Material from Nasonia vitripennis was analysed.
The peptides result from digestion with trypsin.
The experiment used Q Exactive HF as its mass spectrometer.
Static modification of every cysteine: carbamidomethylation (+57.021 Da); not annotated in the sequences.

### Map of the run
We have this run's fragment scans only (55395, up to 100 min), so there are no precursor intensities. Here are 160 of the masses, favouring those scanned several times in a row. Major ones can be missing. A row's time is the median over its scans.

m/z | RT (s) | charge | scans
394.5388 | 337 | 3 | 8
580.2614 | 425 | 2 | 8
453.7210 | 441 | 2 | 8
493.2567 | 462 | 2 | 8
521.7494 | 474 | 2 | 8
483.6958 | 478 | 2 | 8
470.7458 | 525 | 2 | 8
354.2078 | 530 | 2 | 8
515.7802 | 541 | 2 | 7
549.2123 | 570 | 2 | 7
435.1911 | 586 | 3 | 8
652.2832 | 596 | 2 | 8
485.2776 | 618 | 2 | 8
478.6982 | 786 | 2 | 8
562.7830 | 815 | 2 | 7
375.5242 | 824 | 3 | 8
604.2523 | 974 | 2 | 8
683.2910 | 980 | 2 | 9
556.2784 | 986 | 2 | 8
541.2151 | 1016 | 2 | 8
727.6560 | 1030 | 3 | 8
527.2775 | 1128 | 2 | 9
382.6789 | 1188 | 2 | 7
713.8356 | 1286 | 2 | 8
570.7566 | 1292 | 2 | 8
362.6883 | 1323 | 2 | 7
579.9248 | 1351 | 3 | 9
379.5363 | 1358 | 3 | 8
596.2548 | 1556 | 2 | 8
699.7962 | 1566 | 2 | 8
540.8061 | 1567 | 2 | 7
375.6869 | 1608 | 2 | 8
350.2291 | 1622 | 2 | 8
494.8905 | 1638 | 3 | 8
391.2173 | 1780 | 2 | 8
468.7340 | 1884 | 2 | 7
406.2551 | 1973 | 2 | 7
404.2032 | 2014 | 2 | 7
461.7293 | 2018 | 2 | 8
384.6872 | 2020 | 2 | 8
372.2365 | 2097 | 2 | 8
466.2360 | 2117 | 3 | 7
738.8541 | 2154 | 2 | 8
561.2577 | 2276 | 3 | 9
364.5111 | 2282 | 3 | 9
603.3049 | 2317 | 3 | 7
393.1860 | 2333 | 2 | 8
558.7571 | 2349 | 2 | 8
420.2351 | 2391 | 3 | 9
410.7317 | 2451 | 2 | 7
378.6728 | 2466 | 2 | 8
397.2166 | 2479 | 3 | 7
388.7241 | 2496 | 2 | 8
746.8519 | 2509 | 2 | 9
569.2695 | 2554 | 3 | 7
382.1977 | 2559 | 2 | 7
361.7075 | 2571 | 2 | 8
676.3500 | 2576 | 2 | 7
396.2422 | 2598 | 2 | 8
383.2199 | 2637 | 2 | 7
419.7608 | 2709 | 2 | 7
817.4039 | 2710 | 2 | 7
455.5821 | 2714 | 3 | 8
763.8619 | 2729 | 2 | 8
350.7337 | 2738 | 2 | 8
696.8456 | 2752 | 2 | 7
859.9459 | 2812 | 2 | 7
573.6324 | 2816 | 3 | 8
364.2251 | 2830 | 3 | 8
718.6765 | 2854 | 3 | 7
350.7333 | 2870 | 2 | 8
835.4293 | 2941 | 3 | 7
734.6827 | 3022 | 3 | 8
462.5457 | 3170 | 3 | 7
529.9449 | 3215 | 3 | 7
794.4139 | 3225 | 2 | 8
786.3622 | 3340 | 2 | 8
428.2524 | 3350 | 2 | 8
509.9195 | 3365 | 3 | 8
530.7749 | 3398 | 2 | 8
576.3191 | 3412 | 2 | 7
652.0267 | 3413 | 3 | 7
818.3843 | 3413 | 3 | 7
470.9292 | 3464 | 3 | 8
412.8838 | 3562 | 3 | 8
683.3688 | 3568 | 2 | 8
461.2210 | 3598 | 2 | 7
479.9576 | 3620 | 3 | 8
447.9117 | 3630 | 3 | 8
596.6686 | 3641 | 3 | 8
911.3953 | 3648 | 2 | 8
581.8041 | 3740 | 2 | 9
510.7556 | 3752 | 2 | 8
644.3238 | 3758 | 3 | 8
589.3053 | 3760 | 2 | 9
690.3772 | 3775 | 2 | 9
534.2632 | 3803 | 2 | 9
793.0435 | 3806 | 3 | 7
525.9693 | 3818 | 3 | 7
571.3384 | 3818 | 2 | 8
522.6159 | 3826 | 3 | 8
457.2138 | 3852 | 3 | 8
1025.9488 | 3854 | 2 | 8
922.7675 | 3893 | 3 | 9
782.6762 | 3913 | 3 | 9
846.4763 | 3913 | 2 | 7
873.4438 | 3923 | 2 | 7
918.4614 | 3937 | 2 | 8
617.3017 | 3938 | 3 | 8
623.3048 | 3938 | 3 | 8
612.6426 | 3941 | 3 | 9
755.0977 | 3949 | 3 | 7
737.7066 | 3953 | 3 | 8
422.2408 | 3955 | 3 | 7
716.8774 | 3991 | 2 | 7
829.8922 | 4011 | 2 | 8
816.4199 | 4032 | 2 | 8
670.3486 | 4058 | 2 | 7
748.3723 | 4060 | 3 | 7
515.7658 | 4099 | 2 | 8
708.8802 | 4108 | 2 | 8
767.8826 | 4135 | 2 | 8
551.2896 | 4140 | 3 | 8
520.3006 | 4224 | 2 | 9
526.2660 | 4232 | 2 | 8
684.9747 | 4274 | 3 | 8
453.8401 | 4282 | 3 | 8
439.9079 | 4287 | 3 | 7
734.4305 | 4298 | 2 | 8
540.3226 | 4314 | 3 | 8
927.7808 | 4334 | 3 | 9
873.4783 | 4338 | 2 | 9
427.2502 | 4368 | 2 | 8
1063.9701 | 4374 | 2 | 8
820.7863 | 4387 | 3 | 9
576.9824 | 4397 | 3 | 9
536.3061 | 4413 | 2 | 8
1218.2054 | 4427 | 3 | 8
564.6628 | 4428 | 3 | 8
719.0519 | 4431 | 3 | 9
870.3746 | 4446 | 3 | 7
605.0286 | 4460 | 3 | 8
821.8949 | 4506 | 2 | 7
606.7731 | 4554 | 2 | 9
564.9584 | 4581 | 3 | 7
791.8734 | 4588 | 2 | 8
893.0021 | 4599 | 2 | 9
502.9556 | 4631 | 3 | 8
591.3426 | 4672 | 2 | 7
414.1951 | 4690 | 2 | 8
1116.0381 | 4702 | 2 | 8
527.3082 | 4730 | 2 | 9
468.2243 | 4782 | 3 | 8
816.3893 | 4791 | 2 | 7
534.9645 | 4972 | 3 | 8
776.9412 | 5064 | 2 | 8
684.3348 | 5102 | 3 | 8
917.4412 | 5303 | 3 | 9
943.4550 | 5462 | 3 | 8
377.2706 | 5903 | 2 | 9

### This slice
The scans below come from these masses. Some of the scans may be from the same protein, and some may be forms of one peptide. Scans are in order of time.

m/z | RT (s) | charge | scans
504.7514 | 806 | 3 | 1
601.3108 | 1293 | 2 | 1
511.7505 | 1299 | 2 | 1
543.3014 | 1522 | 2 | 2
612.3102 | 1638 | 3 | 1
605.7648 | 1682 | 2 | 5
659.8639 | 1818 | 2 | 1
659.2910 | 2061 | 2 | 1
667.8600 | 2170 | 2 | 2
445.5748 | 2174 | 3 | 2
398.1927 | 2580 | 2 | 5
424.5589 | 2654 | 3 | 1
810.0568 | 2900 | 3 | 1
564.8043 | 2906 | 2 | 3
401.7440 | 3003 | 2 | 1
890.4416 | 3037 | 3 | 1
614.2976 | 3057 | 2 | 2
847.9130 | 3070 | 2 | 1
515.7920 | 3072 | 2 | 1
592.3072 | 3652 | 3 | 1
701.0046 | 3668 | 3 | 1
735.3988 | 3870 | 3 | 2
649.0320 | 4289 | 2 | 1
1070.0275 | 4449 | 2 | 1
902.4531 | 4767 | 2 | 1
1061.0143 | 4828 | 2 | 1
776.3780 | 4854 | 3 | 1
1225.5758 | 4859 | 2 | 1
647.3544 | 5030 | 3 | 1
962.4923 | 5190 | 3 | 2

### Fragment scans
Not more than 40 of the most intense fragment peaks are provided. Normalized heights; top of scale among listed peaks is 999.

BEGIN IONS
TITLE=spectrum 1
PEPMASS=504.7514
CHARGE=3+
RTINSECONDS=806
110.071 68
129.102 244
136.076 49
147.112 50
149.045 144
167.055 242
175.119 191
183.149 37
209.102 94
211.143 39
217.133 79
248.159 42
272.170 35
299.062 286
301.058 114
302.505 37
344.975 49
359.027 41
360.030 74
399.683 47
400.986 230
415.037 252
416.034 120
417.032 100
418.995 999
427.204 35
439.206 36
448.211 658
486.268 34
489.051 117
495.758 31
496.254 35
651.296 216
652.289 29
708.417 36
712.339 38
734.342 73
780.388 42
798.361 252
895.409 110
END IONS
Match: no confident match

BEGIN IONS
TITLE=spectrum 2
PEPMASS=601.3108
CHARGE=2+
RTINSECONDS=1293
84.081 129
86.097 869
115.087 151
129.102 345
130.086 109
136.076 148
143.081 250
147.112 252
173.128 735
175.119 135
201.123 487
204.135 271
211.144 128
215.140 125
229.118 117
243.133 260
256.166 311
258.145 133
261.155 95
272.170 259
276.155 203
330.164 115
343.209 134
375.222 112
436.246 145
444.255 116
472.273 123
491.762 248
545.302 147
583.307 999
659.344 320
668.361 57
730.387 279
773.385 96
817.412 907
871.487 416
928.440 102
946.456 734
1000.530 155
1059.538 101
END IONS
Match: AALESANTTAPR (confident)
Identified fragments:
817.412,y(8)
86.097,L/I immonium
946.456,y(9)
659.344,y(6)
256.166,b(3)
730.387,y(7)
243.133,LE internal
272.170,y(2)
143.081,b(2)
115.087,a(2)
545.302,y(5)
175.119,y(1)
343.209,y(3)
215.140,LE-CO internal
444.255,y(4)
330.164,LES internal
928.440,y(9)-H2O
1059.538,y(10)

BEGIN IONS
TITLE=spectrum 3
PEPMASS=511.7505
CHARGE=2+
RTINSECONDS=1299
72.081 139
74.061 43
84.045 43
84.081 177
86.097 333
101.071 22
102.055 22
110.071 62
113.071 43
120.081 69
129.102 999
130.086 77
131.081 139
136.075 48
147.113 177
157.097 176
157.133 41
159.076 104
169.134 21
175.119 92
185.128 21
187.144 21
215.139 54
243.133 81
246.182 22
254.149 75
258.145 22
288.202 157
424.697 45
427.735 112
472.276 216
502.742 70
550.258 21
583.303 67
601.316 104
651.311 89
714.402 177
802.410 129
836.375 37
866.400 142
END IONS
Match: GVGGTTM[Oxidation]DLR (confident)
Identified fragments:
129.102,a(2)
86.097,L/I immonium
157.097,b(2)
288.202,y(2)
866.400,y(8)
72.081,V immonium
131.081,GT-CO internal
159.076,GT internal
175.119,y(1)
651.311,y(5)
502.742,precursor-H2O^2+
424.697,y(8)-H2O^2+
74.061,T immonium

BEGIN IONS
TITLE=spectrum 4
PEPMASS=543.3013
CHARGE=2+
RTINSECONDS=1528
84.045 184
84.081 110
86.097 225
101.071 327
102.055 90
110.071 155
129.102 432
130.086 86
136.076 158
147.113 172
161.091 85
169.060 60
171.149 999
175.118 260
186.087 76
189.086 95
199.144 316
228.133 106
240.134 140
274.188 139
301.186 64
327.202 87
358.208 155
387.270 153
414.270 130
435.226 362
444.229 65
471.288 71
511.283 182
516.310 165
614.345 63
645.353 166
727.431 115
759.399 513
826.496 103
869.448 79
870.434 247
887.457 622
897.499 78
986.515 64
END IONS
Match: VVQNEEIVR (confident)
Identified fragments:
171.149,a(2)
887.457,y(7)
759.399,y(6)
435.226,y(7)-H2O^2+
101.071,Q immonium
199.144,b(2)
175.118,y(1)
870.434,y(7)-NH3
86.097,L/I immonium
84.045,E-H2O immonium
645.353,y(5)
516.310,y(4)
387.270,y(3)
274.188,y(2)
228.133,VQ internal
102.055,E immonium
327.202,b(3)
869.448,y(7)-H2O
444.229,y(7)^2+
986.515,y(8)

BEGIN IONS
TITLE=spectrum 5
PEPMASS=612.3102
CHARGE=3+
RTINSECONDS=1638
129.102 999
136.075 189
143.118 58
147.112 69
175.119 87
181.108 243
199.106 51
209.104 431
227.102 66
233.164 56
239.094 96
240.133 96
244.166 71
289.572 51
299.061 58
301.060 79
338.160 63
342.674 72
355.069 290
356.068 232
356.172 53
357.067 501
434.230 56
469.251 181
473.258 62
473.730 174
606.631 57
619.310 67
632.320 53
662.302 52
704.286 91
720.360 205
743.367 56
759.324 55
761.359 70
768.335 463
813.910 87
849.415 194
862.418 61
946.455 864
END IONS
Match: HAFLYEKPETNATTGR (confident)
Identified fragments:
946.455,y(9)
209.104,b(2)
181.108,a(2)
720.360,y(7)
849.415,y(8)
136.075,Y immonium
469.251,b(4)
473.730,y(9)^2+
175.119,y(1)
813.910,y(14)^2+
761.359,b(6)
619.310,y(6)
227.102,PE internal
338.160,b(3)-H2O
606.631,precursor-NH3^3+
743.367,b(13)-NH3^2+
434.230,y(4)
356.172,b(3)
632.320,b(5)
199.106,PE-CO internal

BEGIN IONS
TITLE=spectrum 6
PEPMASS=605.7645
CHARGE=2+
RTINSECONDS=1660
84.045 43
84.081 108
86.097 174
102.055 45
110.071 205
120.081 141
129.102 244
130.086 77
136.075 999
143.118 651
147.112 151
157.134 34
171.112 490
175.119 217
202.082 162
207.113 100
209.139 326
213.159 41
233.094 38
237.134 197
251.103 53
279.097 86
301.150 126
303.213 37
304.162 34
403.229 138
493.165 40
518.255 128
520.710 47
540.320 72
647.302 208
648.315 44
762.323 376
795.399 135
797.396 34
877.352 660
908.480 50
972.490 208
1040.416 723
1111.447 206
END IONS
Match: VAYDDEDVER (confident)
Identified fragments:
136.075,Y immonium
1040.416,y(8)
877.352,y(7)
143.118,a(2)
171.112,b(2)
762.323,y(6)
175.119,y(1)
647.302,y(5)
1111.447,y(9)
403.229,y(3)
518.255,y(4)
279.097,YD internal
251.103,YD-CO internal
520.710,y(8)^2+
102.055,E immonium
84.045,E-H2O immonium
304.162,y(2)

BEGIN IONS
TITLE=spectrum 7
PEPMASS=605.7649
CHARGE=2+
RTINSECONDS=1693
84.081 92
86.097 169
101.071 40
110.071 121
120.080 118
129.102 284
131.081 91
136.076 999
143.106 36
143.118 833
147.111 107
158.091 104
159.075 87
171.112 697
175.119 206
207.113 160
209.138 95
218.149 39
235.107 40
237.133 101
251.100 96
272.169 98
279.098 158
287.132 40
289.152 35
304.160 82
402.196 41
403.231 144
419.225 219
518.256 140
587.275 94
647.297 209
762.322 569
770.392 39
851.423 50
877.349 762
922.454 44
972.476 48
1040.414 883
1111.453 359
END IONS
The same precursor as scan 6. The peaks in common include that scan's y(2), y(3), y(4), y(5), y(6), y(7), y(8) and y(9).
Match: VAYDDEDVER (confident)
Identified fragments:
136.076,Y immonium
1040.414,y(8)
143.118,a(2)
877.349,y(7)
171.112,b(2)
762.322,y(6)
1111.453,y(9)
647.297,y(5)
175.119,y(1)
207.113,AY-CO internal
279.098,YD internal
403.231,y(3)
518.256,y(4)
158.091,y(1)-NH3
251.100,YD-CO internal
304.160,y(2)
235.107,AY internal
287.132,y(2)-NH3

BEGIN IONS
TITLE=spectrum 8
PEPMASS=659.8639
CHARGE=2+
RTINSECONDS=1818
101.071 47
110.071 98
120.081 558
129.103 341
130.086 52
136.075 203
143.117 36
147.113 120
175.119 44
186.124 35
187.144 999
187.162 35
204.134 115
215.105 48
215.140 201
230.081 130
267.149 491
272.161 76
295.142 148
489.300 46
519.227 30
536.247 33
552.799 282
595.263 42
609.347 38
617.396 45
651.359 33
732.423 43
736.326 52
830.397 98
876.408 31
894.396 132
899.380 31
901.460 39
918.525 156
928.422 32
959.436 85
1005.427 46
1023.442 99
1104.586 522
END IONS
Match: TIGESVDKATLGK (confident)
Identified fragments:
187.144,a(2)
1104.586,y(11)
129.103,y(1)-H2O
552.799,y(11)^2+
215.140,b(2)
918.525,y(9)
147.113,y(1)
204.134,y(2)
272.161,b(3)
130.086,y(1)-NH3
215.105,VD internal
489.300,y(5)
617.396,y(6)
732.423,y(7)
901.460,b(9)
609.347,y(12)^2+
186.124,y(2)-H2O
651.359,precursor-NH3^2+
Apparently also in the isolation window: FFEGTAEQM[Oxidation]NK, 2+, precursor 659.29. Ions: b(2) 295.142, y(4) 536.247, y(6) 736.326, y(8) 894.396, y(9) 1023.442

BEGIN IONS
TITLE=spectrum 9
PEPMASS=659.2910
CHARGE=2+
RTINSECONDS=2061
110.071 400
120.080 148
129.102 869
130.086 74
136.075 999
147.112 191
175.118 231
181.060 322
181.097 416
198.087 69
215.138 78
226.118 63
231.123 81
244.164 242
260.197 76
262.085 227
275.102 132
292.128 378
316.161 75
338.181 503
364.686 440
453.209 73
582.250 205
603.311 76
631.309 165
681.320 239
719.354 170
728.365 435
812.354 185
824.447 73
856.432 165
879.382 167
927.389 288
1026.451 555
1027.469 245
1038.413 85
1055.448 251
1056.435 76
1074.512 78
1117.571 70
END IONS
Match: YQFCSDTATPK (confident)
Identified fragments:
136.075,Y immonium
129.102,y(1)-H2O
1026.451,y(9)
292.128,b(2)
244.164,y(2)
147.112,y(1)
719.354,y(7)
879.382,y(8)
120.080,F immonium
275.102,b(2)-NH3
130.086,y(1)-NH3

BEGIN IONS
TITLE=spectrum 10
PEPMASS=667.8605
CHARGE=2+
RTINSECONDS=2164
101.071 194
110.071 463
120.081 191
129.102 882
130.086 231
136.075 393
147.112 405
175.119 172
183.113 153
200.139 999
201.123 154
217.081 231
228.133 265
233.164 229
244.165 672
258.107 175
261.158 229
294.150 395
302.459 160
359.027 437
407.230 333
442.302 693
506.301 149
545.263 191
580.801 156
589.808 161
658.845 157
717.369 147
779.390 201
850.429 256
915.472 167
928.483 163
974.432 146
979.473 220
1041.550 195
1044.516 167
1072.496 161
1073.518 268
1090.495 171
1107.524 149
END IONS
Match: VGHTLSYAVYPK (confident)
Identified fragments:
129.102,a(2)
244.165,y(2)
110.071,H immonium
147.112,y(1)
294.150,b(3)
136.075,Y immonium
407.230,y(3)
1073.518,b(10)-H2O
130.086,y(1)-NH3
1041.550,y(9)
928.483,b(9)
589.808,y(10)^2+
658.845,precursor-H2O^2+
580.801,y(10)-H2O^2+
506.301,y(4)
Apparently also in the isolation window: NIQEAGTDVIM[Oxidation]K, 2+, precursor 667.83. Ions: b(2) 228.133, y(7) 779.390, y(8) 850.429, y(9) 979.473, y(10) 1107.524

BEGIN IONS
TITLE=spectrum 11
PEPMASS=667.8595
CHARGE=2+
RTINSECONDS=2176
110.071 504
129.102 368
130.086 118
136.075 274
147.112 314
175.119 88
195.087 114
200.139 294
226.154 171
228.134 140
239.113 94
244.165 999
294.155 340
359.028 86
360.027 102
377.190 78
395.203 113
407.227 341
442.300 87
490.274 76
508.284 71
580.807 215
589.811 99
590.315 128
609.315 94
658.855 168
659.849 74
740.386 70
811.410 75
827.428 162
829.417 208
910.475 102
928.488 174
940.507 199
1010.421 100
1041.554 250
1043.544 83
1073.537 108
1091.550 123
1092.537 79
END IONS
Same precursor as scan 10 and at about the same time. Recurring here: scan 10's b(3), b(9), y(1), y(2), y(3), y(9) and y(10)^2+.
Match: VGHTLSYAVYPK (confident)
Identified fragments:
244.165,y(2)
110.071,H immonium
129.102,a(2)
407.227,y(3)
294.155,b(3)
147.112,y(1)
136.075,Y immonium
1041.554,y(9)
580.807,y(10)-H2O^2+
829.417,b(8)
940.507,y(8)
928.488,b(9)
226.154,y(2)-H2O
658.855,precursor-H2O^2+
827.428,y(7)
590.315,y(10)^2+ isotope
1091.550,b(10)
130.086,y(1)-NH3
195.087,GH internal
395.203,b(4)
1073.537,b(10)-H2O
910.475,b(9)-H2O
589.811,y(10)^2+
239.113,HT internal
609.315,y(11)-H2O^2+
377.190,b(4)-H2O
490.274,b(5)-H2O
811.410,b(8)-H2O
508.284,b(5)
740.386,y(6)

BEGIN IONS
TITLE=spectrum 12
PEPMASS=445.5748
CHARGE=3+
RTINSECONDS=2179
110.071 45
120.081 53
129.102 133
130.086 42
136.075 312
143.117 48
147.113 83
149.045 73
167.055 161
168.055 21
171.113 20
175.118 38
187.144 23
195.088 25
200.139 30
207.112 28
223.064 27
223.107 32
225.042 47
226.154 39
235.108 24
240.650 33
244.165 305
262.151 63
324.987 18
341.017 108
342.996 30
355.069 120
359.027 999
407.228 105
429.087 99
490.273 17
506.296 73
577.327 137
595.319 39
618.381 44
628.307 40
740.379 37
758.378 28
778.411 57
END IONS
Same neutral mass as scan 11, at another charge and at about the same time. The peaks in common include that scan's y(1), y(2) and y(3).
Match: VGHTLSYAVYPK (confident)
Identified fragments:
136.075,Y immonium
244.165,y(2)
577.327,y(5)
129.102,a(2)
407.228,y(3)
147.113,y(1)
506.296,y(4)
110.071,H immonium
130.086,y(1)-NH3
226.154,y(2)-H2O
595.319,b(6)
740.379,b(7)-H2O
758.378,b(7)
490.273,b(5)-H2O

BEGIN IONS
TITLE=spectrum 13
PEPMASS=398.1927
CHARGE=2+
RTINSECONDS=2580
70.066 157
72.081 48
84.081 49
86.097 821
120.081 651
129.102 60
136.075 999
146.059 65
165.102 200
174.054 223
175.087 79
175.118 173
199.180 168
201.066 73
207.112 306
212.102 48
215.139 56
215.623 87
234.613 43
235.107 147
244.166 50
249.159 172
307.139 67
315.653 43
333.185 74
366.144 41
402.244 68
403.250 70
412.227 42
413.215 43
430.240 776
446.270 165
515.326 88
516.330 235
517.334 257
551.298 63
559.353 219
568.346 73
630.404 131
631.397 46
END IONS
Match: unidentified

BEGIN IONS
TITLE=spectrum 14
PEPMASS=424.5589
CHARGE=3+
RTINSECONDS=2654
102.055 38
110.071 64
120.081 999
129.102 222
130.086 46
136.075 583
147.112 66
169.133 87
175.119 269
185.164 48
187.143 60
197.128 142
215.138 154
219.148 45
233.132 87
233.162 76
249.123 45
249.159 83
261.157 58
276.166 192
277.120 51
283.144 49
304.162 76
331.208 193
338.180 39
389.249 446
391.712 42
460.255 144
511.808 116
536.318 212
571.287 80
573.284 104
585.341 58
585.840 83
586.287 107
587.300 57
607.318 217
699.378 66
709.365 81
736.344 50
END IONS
Match: IKDTDYFLTR (confident)
Identified fragments:
120.081,F immonium
136.075,Y immonium
389.249,y(3)
175.119,y(1)
536.318,y(4)
276.166,y(2)
215.138,LT internal
197.128,LT-H2O internal
573.284,b(5)
233.162,FL-CO internal
699.378,y(5)
187.143,LT-CO internal
261.157,FL internal
736.344,b(6)

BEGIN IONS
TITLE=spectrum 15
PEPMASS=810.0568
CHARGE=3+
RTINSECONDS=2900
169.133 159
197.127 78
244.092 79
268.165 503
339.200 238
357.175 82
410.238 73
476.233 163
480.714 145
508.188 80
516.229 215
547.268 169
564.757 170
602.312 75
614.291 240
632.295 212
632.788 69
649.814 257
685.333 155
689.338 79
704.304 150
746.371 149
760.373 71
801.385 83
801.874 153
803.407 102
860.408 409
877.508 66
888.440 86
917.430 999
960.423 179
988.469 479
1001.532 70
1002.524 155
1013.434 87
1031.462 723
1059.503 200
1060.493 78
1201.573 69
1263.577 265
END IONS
Match: LCSM[Oxidation]PVGGAAAPVAAAAGGGGAAAAEEK (fairly confident)
Identified fragments:
917.430,y(11)
1031.462,b(11)
268.165,APV internal
988.469,y(12)
860.408,y(10)
339.200,AAPV internal
1059.503,y(13)
960.423,b(10)
547.268,y(5)
476.233,y(4)
169.133,PV-CO internal
704.304,b(6)
746.371,y(8)
508.188,b(4)
689.338,y(7)
197.127,PV internal
410.238,PVAAA internal
1201.573,y(15)

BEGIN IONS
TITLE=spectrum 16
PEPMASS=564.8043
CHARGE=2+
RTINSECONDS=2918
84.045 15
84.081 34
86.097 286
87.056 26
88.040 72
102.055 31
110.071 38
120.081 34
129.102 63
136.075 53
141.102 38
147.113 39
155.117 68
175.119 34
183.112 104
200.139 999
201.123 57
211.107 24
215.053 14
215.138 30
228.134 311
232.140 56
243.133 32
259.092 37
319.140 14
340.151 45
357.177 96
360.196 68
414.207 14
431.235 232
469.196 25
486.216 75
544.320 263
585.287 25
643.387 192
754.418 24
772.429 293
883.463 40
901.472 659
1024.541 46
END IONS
Match: NIEEVIAQGR (confident)
Identified fragments:
200.139,a(2)
901.472,y(8)
228.134,b(2)
772.429,y(7)
86.097,L/I immonium
544.320,y(5)
431.235,y(4)
643.387,y(6)
357.177,b(3)
486.216,b(4)
360.196,y(3)
232.140,y(2)
340.151,b(3)-NH3
883.463,y(8)-H2O
259.092,EE internal
175.119,y(1)
243.133,IE internal
102.055,E immonium
215.138,IE-CO internal
87.056,a(1)
469.196,b(4)-NH3
585.287,b(5)
211.107,b(2)-NH3
754.418,y(7)-H2O
84.045,E-H2O immonium
414.207,y(4)-NH3

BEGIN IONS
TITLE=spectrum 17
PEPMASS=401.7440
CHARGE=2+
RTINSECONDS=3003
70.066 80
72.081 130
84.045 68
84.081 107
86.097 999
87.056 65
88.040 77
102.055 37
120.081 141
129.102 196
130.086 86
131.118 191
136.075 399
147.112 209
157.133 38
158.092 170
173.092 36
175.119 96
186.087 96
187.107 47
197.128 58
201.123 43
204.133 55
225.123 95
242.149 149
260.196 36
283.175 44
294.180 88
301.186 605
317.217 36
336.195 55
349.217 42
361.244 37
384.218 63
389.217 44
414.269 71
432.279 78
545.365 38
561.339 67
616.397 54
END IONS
Match: LQFLPGK (confident)
Identified fragments:
86.097,L/I immonium
301.186,y(3)
147.112,y(1)
129.102,y(1)-H2O
242.149,b(2)
120.081,F immonium
84.081,K-NH3 immonium
225.123,b(2)-NH3
130.086,y(1)-NH3
70.066,P immonium
414.269,y(4)
84.045,Q-NH3 immonium
561.339,y(5)
204.133,y(2)
187.107,y(2)-NH3
389.217,b(3)
283.175,y(3)-H2O

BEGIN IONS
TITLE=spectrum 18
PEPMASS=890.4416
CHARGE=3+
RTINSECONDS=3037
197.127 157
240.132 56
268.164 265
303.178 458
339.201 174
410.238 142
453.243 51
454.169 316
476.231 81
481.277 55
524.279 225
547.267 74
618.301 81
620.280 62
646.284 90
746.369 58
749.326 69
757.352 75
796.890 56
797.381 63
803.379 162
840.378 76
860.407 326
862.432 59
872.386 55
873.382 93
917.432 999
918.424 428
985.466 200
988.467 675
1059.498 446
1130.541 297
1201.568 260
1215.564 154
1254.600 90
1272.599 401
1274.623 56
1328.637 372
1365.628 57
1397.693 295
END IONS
Compared with scan 15, the neutral mass is about 241.15 Da heavier. Recurring here: that scan's y(4), y(5), y(8), y(10), y(11) and y(12). Moved by the same mass: that scan's b(4) to 749.326 (b(6) here), b(10) to 1201.568 (b(12) here), b(11) to 1272.599 (b(13) here).
Match: EKLCSMPVGGAAAPVAAAAGGGGAAAAEEK (fairly confident)
Identified fragments:
917.432,y(11)
988.467,y(12)
1059.498,b(10)
1272.599,b(13)
860.407,y(10)
1130.541,b(11)
1397.693,y(17)
268.164,APV internal
1201.568,b(12)
985.466,b(9)-NH3
339.201,AAPV internal
803.379,y(9)
197.127,PV internal
410.238,PVAAA internal
1254.600,b(13)-H2O
476.231,y(4)
618.301,b(5)
547.267,y(5)
749.326,b(6)
797.381,b(17)-NH3^2+
746.369,y(8)
796.890,b(17)-H2O^2+
240.132,b(2)-H2O
481.277,PVAAAA internal
453.243,PVGGAA internal

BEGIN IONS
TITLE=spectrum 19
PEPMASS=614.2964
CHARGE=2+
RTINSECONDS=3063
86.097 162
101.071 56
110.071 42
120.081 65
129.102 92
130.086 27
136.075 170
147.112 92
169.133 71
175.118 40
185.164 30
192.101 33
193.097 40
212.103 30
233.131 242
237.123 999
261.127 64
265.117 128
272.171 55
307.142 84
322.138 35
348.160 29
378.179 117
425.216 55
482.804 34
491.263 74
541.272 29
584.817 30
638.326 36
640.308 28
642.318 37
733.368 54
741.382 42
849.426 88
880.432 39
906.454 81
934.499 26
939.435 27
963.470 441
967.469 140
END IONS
Match: TYGGPNFLACK (confident)
Identified fragments:
237.123,a(2)
963.470,y(9)
136.075,Y immonium
86.097,L/I immonium
265.117,b(2)
378.179,y(3)
129.102,y(1)-H2O
147.112,y(1)
849.426,y(7)
307.142,y(2)
906.454,y(8)
491.263,y(4)
120.081,F immonium
425.216,y(7)^2+
638.326,y(5)
322.138,b(3)
212.103,PN internal
130.086,y(1)-NH3

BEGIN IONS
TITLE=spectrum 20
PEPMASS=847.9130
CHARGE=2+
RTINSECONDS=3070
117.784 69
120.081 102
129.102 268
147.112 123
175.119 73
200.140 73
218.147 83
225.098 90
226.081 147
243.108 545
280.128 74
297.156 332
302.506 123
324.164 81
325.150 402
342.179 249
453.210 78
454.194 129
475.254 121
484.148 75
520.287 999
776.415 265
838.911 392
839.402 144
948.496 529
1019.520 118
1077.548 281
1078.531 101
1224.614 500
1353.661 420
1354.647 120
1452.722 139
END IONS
Match: QNVEFETATSIEQAK (confident)
Identified fragments:
243.108,b(2)
948.496,y(9)
1224.614,y(11)
1353.661,y(12)
325.150,b(3)-NH3
838.911,precursor-H2O^2+
1077.548,y(10)
129.102,y(1)-H2O
776.415,y(7)
342.179,b(3)
226.081,b(2)-NH3
839.402,precursor-NH3^2+
1452.722,y(13)
454.194,b(4)-NH3
147.112,y(1)
475.254,y(4)
120.081,F immonium
225.098,b(2)-H2O
218.147,y(2)
324.164,b(3)-H2O
453.210,b(4)-H2O
200.140,y(2)-H2O

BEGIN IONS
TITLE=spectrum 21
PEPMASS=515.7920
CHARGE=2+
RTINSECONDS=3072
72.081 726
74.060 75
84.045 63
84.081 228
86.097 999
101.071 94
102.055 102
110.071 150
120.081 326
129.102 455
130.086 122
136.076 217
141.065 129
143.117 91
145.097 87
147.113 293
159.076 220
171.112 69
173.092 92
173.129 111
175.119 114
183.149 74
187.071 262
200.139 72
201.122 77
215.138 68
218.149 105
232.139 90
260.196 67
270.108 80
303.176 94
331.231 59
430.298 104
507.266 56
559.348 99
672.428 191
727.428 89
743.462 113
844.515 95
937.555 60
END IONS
Match: GETALEVALK (confident)
Identified fragments:
86.097,L/I immonium
72.081,V immonium
129.102,y(1)-H2O
147.113,y(1)
187.071,b(2)
84.081,K-NH3 immonium
159.076,a(2)
672.428,y(6)
130.086,y(1)-NH3
743.462,y(7)
430.298,y(4)
102.055,E immonium
559.348,y(5)
844.515,y(8)
173.092,TA internal
143.117,VA-CO internal
145.097,TA-CO internal
270.108,b(3)-H2O
74.060,T immonium
171.112,VA internal
260.196,y(2)
84.045,E-H2O immonium
331.231,y(3)

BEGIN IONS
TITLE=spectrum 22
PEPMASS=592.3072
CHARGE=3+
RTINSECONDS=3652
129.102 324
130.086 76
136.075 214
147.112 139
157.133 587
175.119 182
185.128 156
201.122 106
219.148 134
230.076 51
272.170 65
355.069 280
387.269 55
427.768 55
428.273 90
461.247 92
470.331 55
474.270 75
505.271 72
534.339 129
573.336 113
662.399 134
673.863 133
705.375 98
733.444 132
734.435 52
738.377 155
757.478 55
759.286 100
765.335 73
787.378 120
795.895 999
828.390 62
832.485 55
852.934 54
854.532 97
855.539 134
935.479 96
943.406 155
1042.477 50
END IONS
Match: AIDENREDVAQFLVR (confident)
Identified fragments:
795.895,y(13)^2+
157.133,a(2)
175.119,y(1)
185.128,b(2)
943.406,b(8)
738.377,y(12)^2+
662.399,y(5)
673.863,y(11)^2+
733.444,y(6)
534.339,y(4)
787.378,y(13)-NH3^2+
474.270,y(8)^2+
828.390,b(7)
387.269,y(3)
1042.477,b(9)

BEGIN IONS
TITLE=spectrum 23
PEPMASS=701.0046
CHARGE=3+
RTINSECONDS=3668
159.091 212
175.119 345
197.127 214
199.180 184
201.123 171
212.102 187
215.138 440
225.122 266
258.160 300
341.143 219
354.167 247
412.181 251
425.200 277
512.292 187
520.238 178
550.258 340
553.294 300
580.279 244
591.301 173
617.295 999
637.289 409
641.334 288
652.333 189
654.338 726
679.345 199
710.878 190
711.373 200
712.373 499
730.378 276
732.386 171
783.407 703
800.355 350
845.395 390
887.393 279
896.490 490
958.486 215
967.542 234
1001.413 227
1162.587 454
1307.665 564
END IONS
Match: GDTGGEYLPNEALAAEIHSR selected as M+1 (fairly confident)
Identified fragments:
654.338,y(12)^2+
783.407,y(7)
1307.665,y(12)
712.373,y(6)
896.490,y(8)
175.119,y(1)
641.334,y(5)
412.181,PNEA internal
341.143,PNE internal
711.373,y(13)^2+ isotope
710.878,y(13)^2+
512.292,y(4)

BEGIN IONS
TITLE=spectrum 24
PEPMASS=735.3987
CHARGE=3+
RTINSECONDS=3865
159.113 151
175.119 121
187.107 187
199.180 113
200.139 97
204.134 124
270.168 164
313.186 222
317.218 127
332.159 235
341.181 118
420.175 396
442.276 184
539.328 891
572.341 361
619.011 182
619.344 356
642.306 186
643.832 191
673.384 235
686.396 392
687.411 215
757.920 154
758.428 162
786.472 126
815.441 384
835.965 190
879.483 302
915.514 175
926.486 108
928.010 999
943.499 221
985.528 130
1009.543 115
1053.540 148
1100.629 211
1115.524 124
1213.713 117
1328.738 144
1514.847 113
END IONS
Match: VSYPSGVSVDIGKELTPTQVK (confident)
Identified fragments:
928.010,y(18)^2+
572.341,y(5)
619.344,y(18)^3+ isotope
879.483,y(17)^2+
673.384,y(6)
332.159,b(3)-H2O
1100.629,y(10)
835.965,y(16)^2+
187.107,b(2)
619.011,y(18)^3+
915.514,y(8)
758.428,y(14)^2+ isotope
757.920,y(14)^2+
159.113,a(2)
1328.738,y(12)
786.472,y(7)
341.181,PSGV internal
1213.713,y(11)
1009.543,y(19)^2+
1514.847,y(14)

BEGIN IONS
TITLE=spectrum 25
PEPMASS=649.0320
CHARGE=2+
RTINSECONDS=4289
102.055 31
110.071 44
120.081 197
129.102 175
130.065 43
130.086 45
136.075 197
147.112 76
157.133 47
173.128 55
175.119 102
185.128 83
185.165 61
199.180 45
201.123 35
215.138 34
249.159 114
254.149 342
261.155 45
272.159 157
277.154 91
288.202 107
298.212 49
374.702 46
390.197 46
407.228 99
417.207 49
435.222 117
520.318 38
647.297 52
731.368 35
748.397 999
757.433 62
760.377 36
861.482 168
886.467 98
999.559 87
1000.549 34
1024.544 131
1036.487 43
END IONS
Match: unidentified
Part of the spectrum fits: GTLYIPYAEIR, 2+, precursor 648.35. Ions: y(1) 175.119, b(3) 272.159, y(2) 288.202, b(4) 435.222, y(6) 748.397, y(7) 861.482, y(8) 1024.544

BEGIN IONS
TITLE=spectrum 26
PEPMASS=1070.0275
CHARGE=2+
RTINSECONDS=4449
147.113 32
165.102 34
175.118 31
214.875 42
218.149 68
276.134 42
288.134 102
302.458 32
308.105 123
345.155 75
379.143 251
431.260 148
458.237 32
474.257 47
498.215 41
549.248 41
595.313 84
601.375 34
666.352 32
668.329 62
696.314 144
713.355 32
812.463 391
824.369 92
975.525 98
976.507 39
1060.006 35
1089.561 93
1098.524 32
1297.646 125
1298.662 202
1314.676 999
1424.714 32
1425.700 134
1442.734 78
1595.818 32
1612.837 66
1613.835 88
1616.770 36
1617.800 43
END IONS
Match: FCAFGLQPQNYPNAVNVAK selected as M+1 (confident)
Identified fragments:
1314.676,y(12)
812.463,y(8)
379.143,b(3)
431.260,y(4)
696.314,b(6)
1425.700,y(13)-NH3
1297.646,y(12)-NH3
308.105,b(2)
975.525,y(9)
1089.561,y(10)
824.369,b(7)
1613.835,y(15) isotope
1442.734,y(13)
218.149,y(2)
1612.837,y(15)
276.134,AFG internal
1595.818,y(15)-NH3
713.355,y(13)-NH3^2+
147.113,y(1)

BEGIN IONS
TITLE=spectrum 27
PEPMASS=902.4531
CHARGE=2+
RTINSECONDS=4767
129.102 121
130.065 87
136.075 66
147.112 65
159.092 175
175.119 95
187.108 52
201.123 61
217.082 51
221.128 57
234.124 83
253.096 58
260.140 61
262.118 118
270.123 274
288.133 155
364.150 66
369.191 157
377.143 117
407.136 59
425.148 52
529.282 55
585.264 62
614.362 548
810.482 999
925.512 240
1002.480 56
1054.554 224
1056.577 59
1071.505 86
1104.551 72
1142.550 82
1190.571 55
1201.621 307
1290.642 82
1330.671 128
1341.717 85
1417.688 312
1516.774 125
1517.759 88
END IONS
Match: WTVSEFEDPVPTGAIR (confident)
Identified fragments:
810.482,y(8)
614.362,y(6)
1417.688,y(13)
1201.621,y(11)
270.123,b(2)-H2O
925.512,y(9)
1054.554,y(10)
159.092,W immonium
369.191,b(3)-H2O
288.133,b(2)
1330.671,y(12)
1516.774,y(14)
175.119,y(1)
364.150,SEF internal
585.264,b(5)-H2O
260.140,a(2)
201.123,TV internal
187.108,VS internal
217.082,SE internal

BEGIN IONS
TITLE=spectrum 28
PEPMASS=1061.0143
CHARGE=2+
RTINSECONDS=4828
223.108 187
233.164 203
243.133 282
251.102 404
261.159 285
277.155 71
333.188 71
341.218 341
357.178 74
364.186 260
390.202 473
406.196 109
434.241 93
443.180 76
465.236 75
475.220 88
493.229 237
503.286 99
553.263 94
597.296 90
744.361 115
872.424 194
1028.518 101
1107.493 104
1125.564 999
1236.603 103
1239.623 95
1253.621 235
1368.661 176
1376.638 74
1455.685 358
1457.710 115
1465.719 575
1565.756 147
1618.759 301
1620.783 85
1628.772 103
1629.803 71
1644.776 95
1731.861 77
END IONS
Match: FLEIYSDQPGVQFYTASR (confident)
Identified fragments:
1125.564,y(10)
390.202,b(3)
251.102,YS internal
1455.685,y(13)
1618.759,y(14)
261.159,b(2)
243.133,LE internal
364.186,IYS internal
493.229,EIYS internal
1253.621,y(11)
233.164,a(2)
872.424,y(7)
223.108,YS-CO internal
1368.661,y(12)
744.361,y(6)
406.196,EIY internal
1236.603,y(11)-NH3
1028.518,y(9)
503.286,b(4)
434.241,y(4)
597.296,y(5)
1731.861,y(15)
277.155,IY internal
333.188,y(3)

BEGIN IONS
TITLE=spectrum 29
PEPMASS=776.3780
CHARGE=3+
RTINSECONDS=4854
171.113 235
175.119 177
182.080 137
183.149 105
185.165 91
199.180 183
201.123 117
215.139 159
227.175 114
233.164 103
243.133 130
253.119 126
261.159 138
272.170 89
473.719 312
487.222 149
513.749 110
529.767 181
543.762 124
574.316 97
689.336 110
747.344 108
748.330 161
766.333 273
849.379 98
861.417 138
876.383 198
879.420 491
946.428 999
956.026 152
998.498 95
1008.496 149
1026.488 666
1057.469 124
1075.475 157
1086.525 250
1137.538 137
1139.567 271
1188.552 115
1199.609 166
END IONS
Match: ELHEDAALFLLEPCDADQIK (confident)
Identified fragments:
946.428,y(8)
1026.488,b(9)
879.420,b(8)
473.719,y(8)^2+
766.333,b(7)
1139.567,b(10)
199.180,LL-CO internal
748.330,b(7)-H2O
215.139,a(2)
1075.475,y(9)
1008.496,b(9)-H2O
261.159,LF internal
861.417,b(8)-H2O
243.133,b(2)
1057.469,y(9)-H2O
1188.552,y(10)
227.175,LL internal
513.749,b(9)^2+
689.336,y(6)
233.164,LF-CO internal
849.379,y(7)
574.316,y(5)
998.498,a(9)

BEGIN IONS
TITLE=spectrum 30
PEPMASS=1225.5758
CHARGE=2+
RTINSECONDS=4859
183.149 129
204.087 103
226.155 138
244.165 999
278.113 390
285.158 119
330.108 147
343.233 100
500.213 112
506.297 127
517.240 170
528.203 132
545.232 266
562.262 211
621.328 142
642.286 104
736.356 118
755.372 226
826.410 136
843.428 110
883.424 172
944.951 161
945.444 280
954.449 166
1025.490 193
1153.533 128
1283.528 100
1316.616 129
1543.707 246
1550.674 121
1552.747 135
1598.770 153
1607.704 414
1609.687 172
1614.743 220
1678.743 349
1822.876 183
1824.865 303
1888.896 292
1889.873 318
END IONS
Match: YNLGNPIAGSM[Oxidation]YQAAFDDYVPK (confident)
Identified fragments:
244.165,y(2)
1607.704,y(14)
278.113,b(2)
1678.743,y(15)
1888.896,y(17)
945.444,y(17)^2+ isotope
545.232,b(5)-NH3
1543.707,y(14)-CH4SO
755.372,b(7)-NH3
1614.743,y(15)-CH4SO
562.262,b(5)
1025.490,y(9)
883.424,y(7)
954.449,y(8)
944.951,y(17)^2+
621.328,y(5)
226.155,y(2)-H2O
826.410,b(8)-NH3
1316.616,y(11)
1153.533,y(10)
506.297,y(4)
1550.674,y(13)
285.158,NLG internal
736.356,y(6)
843.428,b(8)
642.286,b(6)-NH3
343.233,y(3)

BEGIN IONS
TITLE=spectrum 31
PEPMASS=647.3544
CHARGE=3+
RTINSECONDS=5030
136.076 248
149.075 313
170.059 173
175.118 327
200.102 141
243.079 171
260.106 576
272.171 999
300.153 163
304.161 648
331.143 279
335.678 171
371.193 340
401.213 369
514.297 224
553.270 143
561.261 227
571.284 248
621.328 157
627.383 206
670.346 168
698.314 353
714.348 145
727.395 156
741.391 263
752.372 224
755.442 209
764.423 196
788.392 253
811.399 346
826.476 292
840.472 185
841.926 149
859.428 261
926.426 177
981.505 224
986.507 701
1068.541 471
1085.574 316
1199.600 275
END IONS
Match: DKEVLAALIQAGADLEQR (fairly confident)
Identified fragments:
175.118,y(1)
859.428,y(8)
788.392,y(7)
840.472,b(8)
727.395,b(7)
714.348,y(6)-NH3
Apparently also in the isolation window: MQAALDLMSGILHAADER, 3+, precursor 647.99. Ions: b(2) 260.106, y(2) 304.161, b(3) 331.143, y(5) 561.261, y(6) 698.314, y(7) 811.399, y(9) 981.505, y(10) 1068.541

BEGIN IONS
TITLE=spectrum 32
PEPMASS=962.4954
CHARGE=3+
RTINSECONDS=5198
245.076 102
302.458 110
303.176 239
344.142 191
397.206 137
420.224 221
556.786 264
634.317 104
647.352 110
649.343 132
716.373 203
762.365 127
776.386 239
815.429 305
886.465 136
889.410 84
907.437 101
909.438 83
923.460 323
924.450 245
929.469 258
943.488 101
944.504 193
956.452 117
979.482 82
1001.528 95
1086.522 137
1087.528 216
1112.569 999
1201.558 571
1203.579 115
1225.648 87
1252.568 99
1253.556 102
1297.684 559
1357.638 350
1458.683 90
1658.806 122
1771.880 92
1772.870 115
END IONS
Match: EDVVFLYLVEHNAELPEAVNALDQR selected as M+2 (fairly confident)
Identified fragments:
1112.569,y(10)
815.429,y(7)
556.786,y(10)^2+
303.176,y(2)
716.373,y(6)
344.142,b(3)
397.206,PEAV internal
886.465,y(8)
1658.806,b(14)
1772.870,b(15) isotope
245.076,b(2)
1771.880,b(15)
1225.648,y(11)

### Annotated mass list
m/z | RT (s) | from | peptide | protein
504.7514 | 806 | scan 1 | not assigned | -
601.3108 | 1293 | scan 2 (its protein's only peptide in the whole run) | AALESANTTAPR | DUF1279 domain-containing protein (A0A7M7G809) (rests on one peptide)
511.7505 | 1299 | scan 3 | GVGGTTM[Oxidation]DLR | Galactose mutarotase (A0A7M7T9T3)
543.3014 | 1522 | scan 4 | VVQNEEIVR | Microsomal glutathione S-transferase 1 (A0A7M6UP51)
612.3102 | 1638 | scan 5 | HAFLYEKPETNATTGR | NudC domain-containing protein 1 (A0A7M7G703)
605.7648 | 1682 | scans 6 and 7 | VAYDDEDVER | Microsomal glutathione S-transferase 1 (A0A7M6UP51)
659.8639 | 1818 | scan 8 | TIGESVDKATLGK | Galactose mutarotase (A0A7M7T9T3)
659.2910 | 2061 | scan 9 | YQFCSDTATPK | NudC domain-containing protein 1 (A0A7M7G703)
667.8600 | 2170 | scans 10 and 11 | VGHTLSYAVYPK | Microsomal glutathione S-transferase 1 (A0A7M6UP51)
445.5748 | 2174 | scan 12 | VGHTLSYAVYPK | Microsomal glutathione S-transferase 1 (A0A7M6UP51)
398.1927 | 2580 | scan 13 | not assigned | -
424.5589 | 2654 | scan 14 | IKDTDYFLTR | Galactose mutarotase (A0A7M7T9T3)
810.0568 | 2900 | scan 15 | LCSM[Oxidation]PVGGAAAPVAAAAGGGGAAAAEEK | Large ribosomal subunit protein P2 (A0A7M7R037)
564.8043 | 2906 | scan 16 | NIEEVIAQGR | Large ribosomal subunit protein P2 (A0A7M7R037)
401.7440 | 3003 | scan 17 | LQFLPGK | Galactose mutarotase (A0A7M7T9T3)
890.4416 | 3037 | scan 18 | EKLCSMPVGGAAAPVAAAAGGGGAAAAEEK | Large ribosomal subunit protein P2 (A0A7M7R037)
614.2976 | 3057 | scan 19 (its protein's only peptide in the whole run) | TYGGPNFLACK | Kazal-like domain-containing protein (A0A7M7H2W5) (rests on one peptide)
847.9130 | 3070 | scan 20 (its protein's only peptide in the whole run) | QNVEFETATSIEQAK | Protein farnesyltransferase subunit beta (A0A7M7QHA4) (rests on one peptide)
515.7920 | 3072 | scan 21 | GETALEVALK | Ankyrin repeat and FYVE domain-containing protein 1 (A0A7M7IPU0)
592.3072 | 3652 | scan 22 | AIDENREDVAQFLVR | Ankyrin repeat and FYVE domain-containing protein 1 (A0A7M7IPU0)
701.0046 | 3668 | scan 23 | GDTGGEYLPNEALAAEIHSR selected as M+1 | NudC domain-containing protein 1 (A0A7M7G703)
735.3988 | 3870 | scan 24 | VSYPSGVSVDIGKELTPTQVK | Uncharacterized protein (A0A7M7G3Y8)
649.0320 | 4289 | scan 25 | not assigned | -
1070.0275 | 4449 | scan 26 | FCAFGLQPQNYPNAVNVAK selected as M+1 | Galactose mutarotase (A0A7M7T9T3)
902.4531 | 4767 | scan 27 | WTVSEFEDPVPTGAIR | Galactose mutarotase (A0A7M7T9T3)
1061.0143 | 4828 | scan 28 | FLEIYSDQPGVQFYTASR | Galactose mutarotase (A0A7M7T9T3)
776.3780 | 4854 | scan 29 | ELHEDAALFLLEPCDADQIK | Ankyrin repeat and FYVE domain-containing protein 1 (A0A7M7IPU0)
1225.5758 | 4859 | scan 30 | YNLGNPIAGSM[Oxidation]YQAAFDDYVPK | Uncharacterized protein (A0A7M7G3Y8)
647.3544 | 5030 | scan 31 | DKEVLAALIQAGADLEQR | Ankyrin repeat and FYVE domain-containing protein 1 (A0A7M7IPU0)
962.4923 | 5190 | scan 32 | EDVVFLYLVEHNAELPEAVNALDQR selected as M+2 | Ankyrin repeat and FYVE domain-containing protein 1 (A0A7M7IPU0)

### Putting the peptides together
- Scans 3, 8, 14, 17, 26, 27 and 28: 7 peptides of Galactose mutarotase (A0A7M7T9T3). These scans cover residues 131-140, 297-322, 326-338, 368-385, 427-433 and 441-459 of its 487 residues.
- Scans 4, 6, 7, 10, 11 and 12: 3 peptides of Microsomal glutathione S-transferase 1 (100115825, A0A7M6UP51). These scans cover residues 2-10, 54-63 and 107-118 of its 145 residues.
- Scans 5, 9 and 23: 3 peptides of NudC domain-containing protein 1 (100123029, A0A7M7G703). These scans cover residues 21-31, 348-367 and 501-516 of its 554 residues.
- Scans 15, 16 and 18: 3 peptides of Large ribosomal subunit protein P2 (100118234, A0A7M7R037). These scans cover residues 50-89 of its 113 residues.
- Scans 21, 22, 29, 31 and 32: 5 peptides of Ankyrin repeat and FYVE domain-containing protein 1 (100119128, A0A7M7IPU0). These scans cover residues 223-257, 438-457, 567-584 and 693-707 of its 1129 residues.
- Scans 24 and 30: 2 peptides of Uncharacterized protein (100117585, A0A7M7G3Y8). These scans cover residues 52-72 and 181-202 of its 209 residues.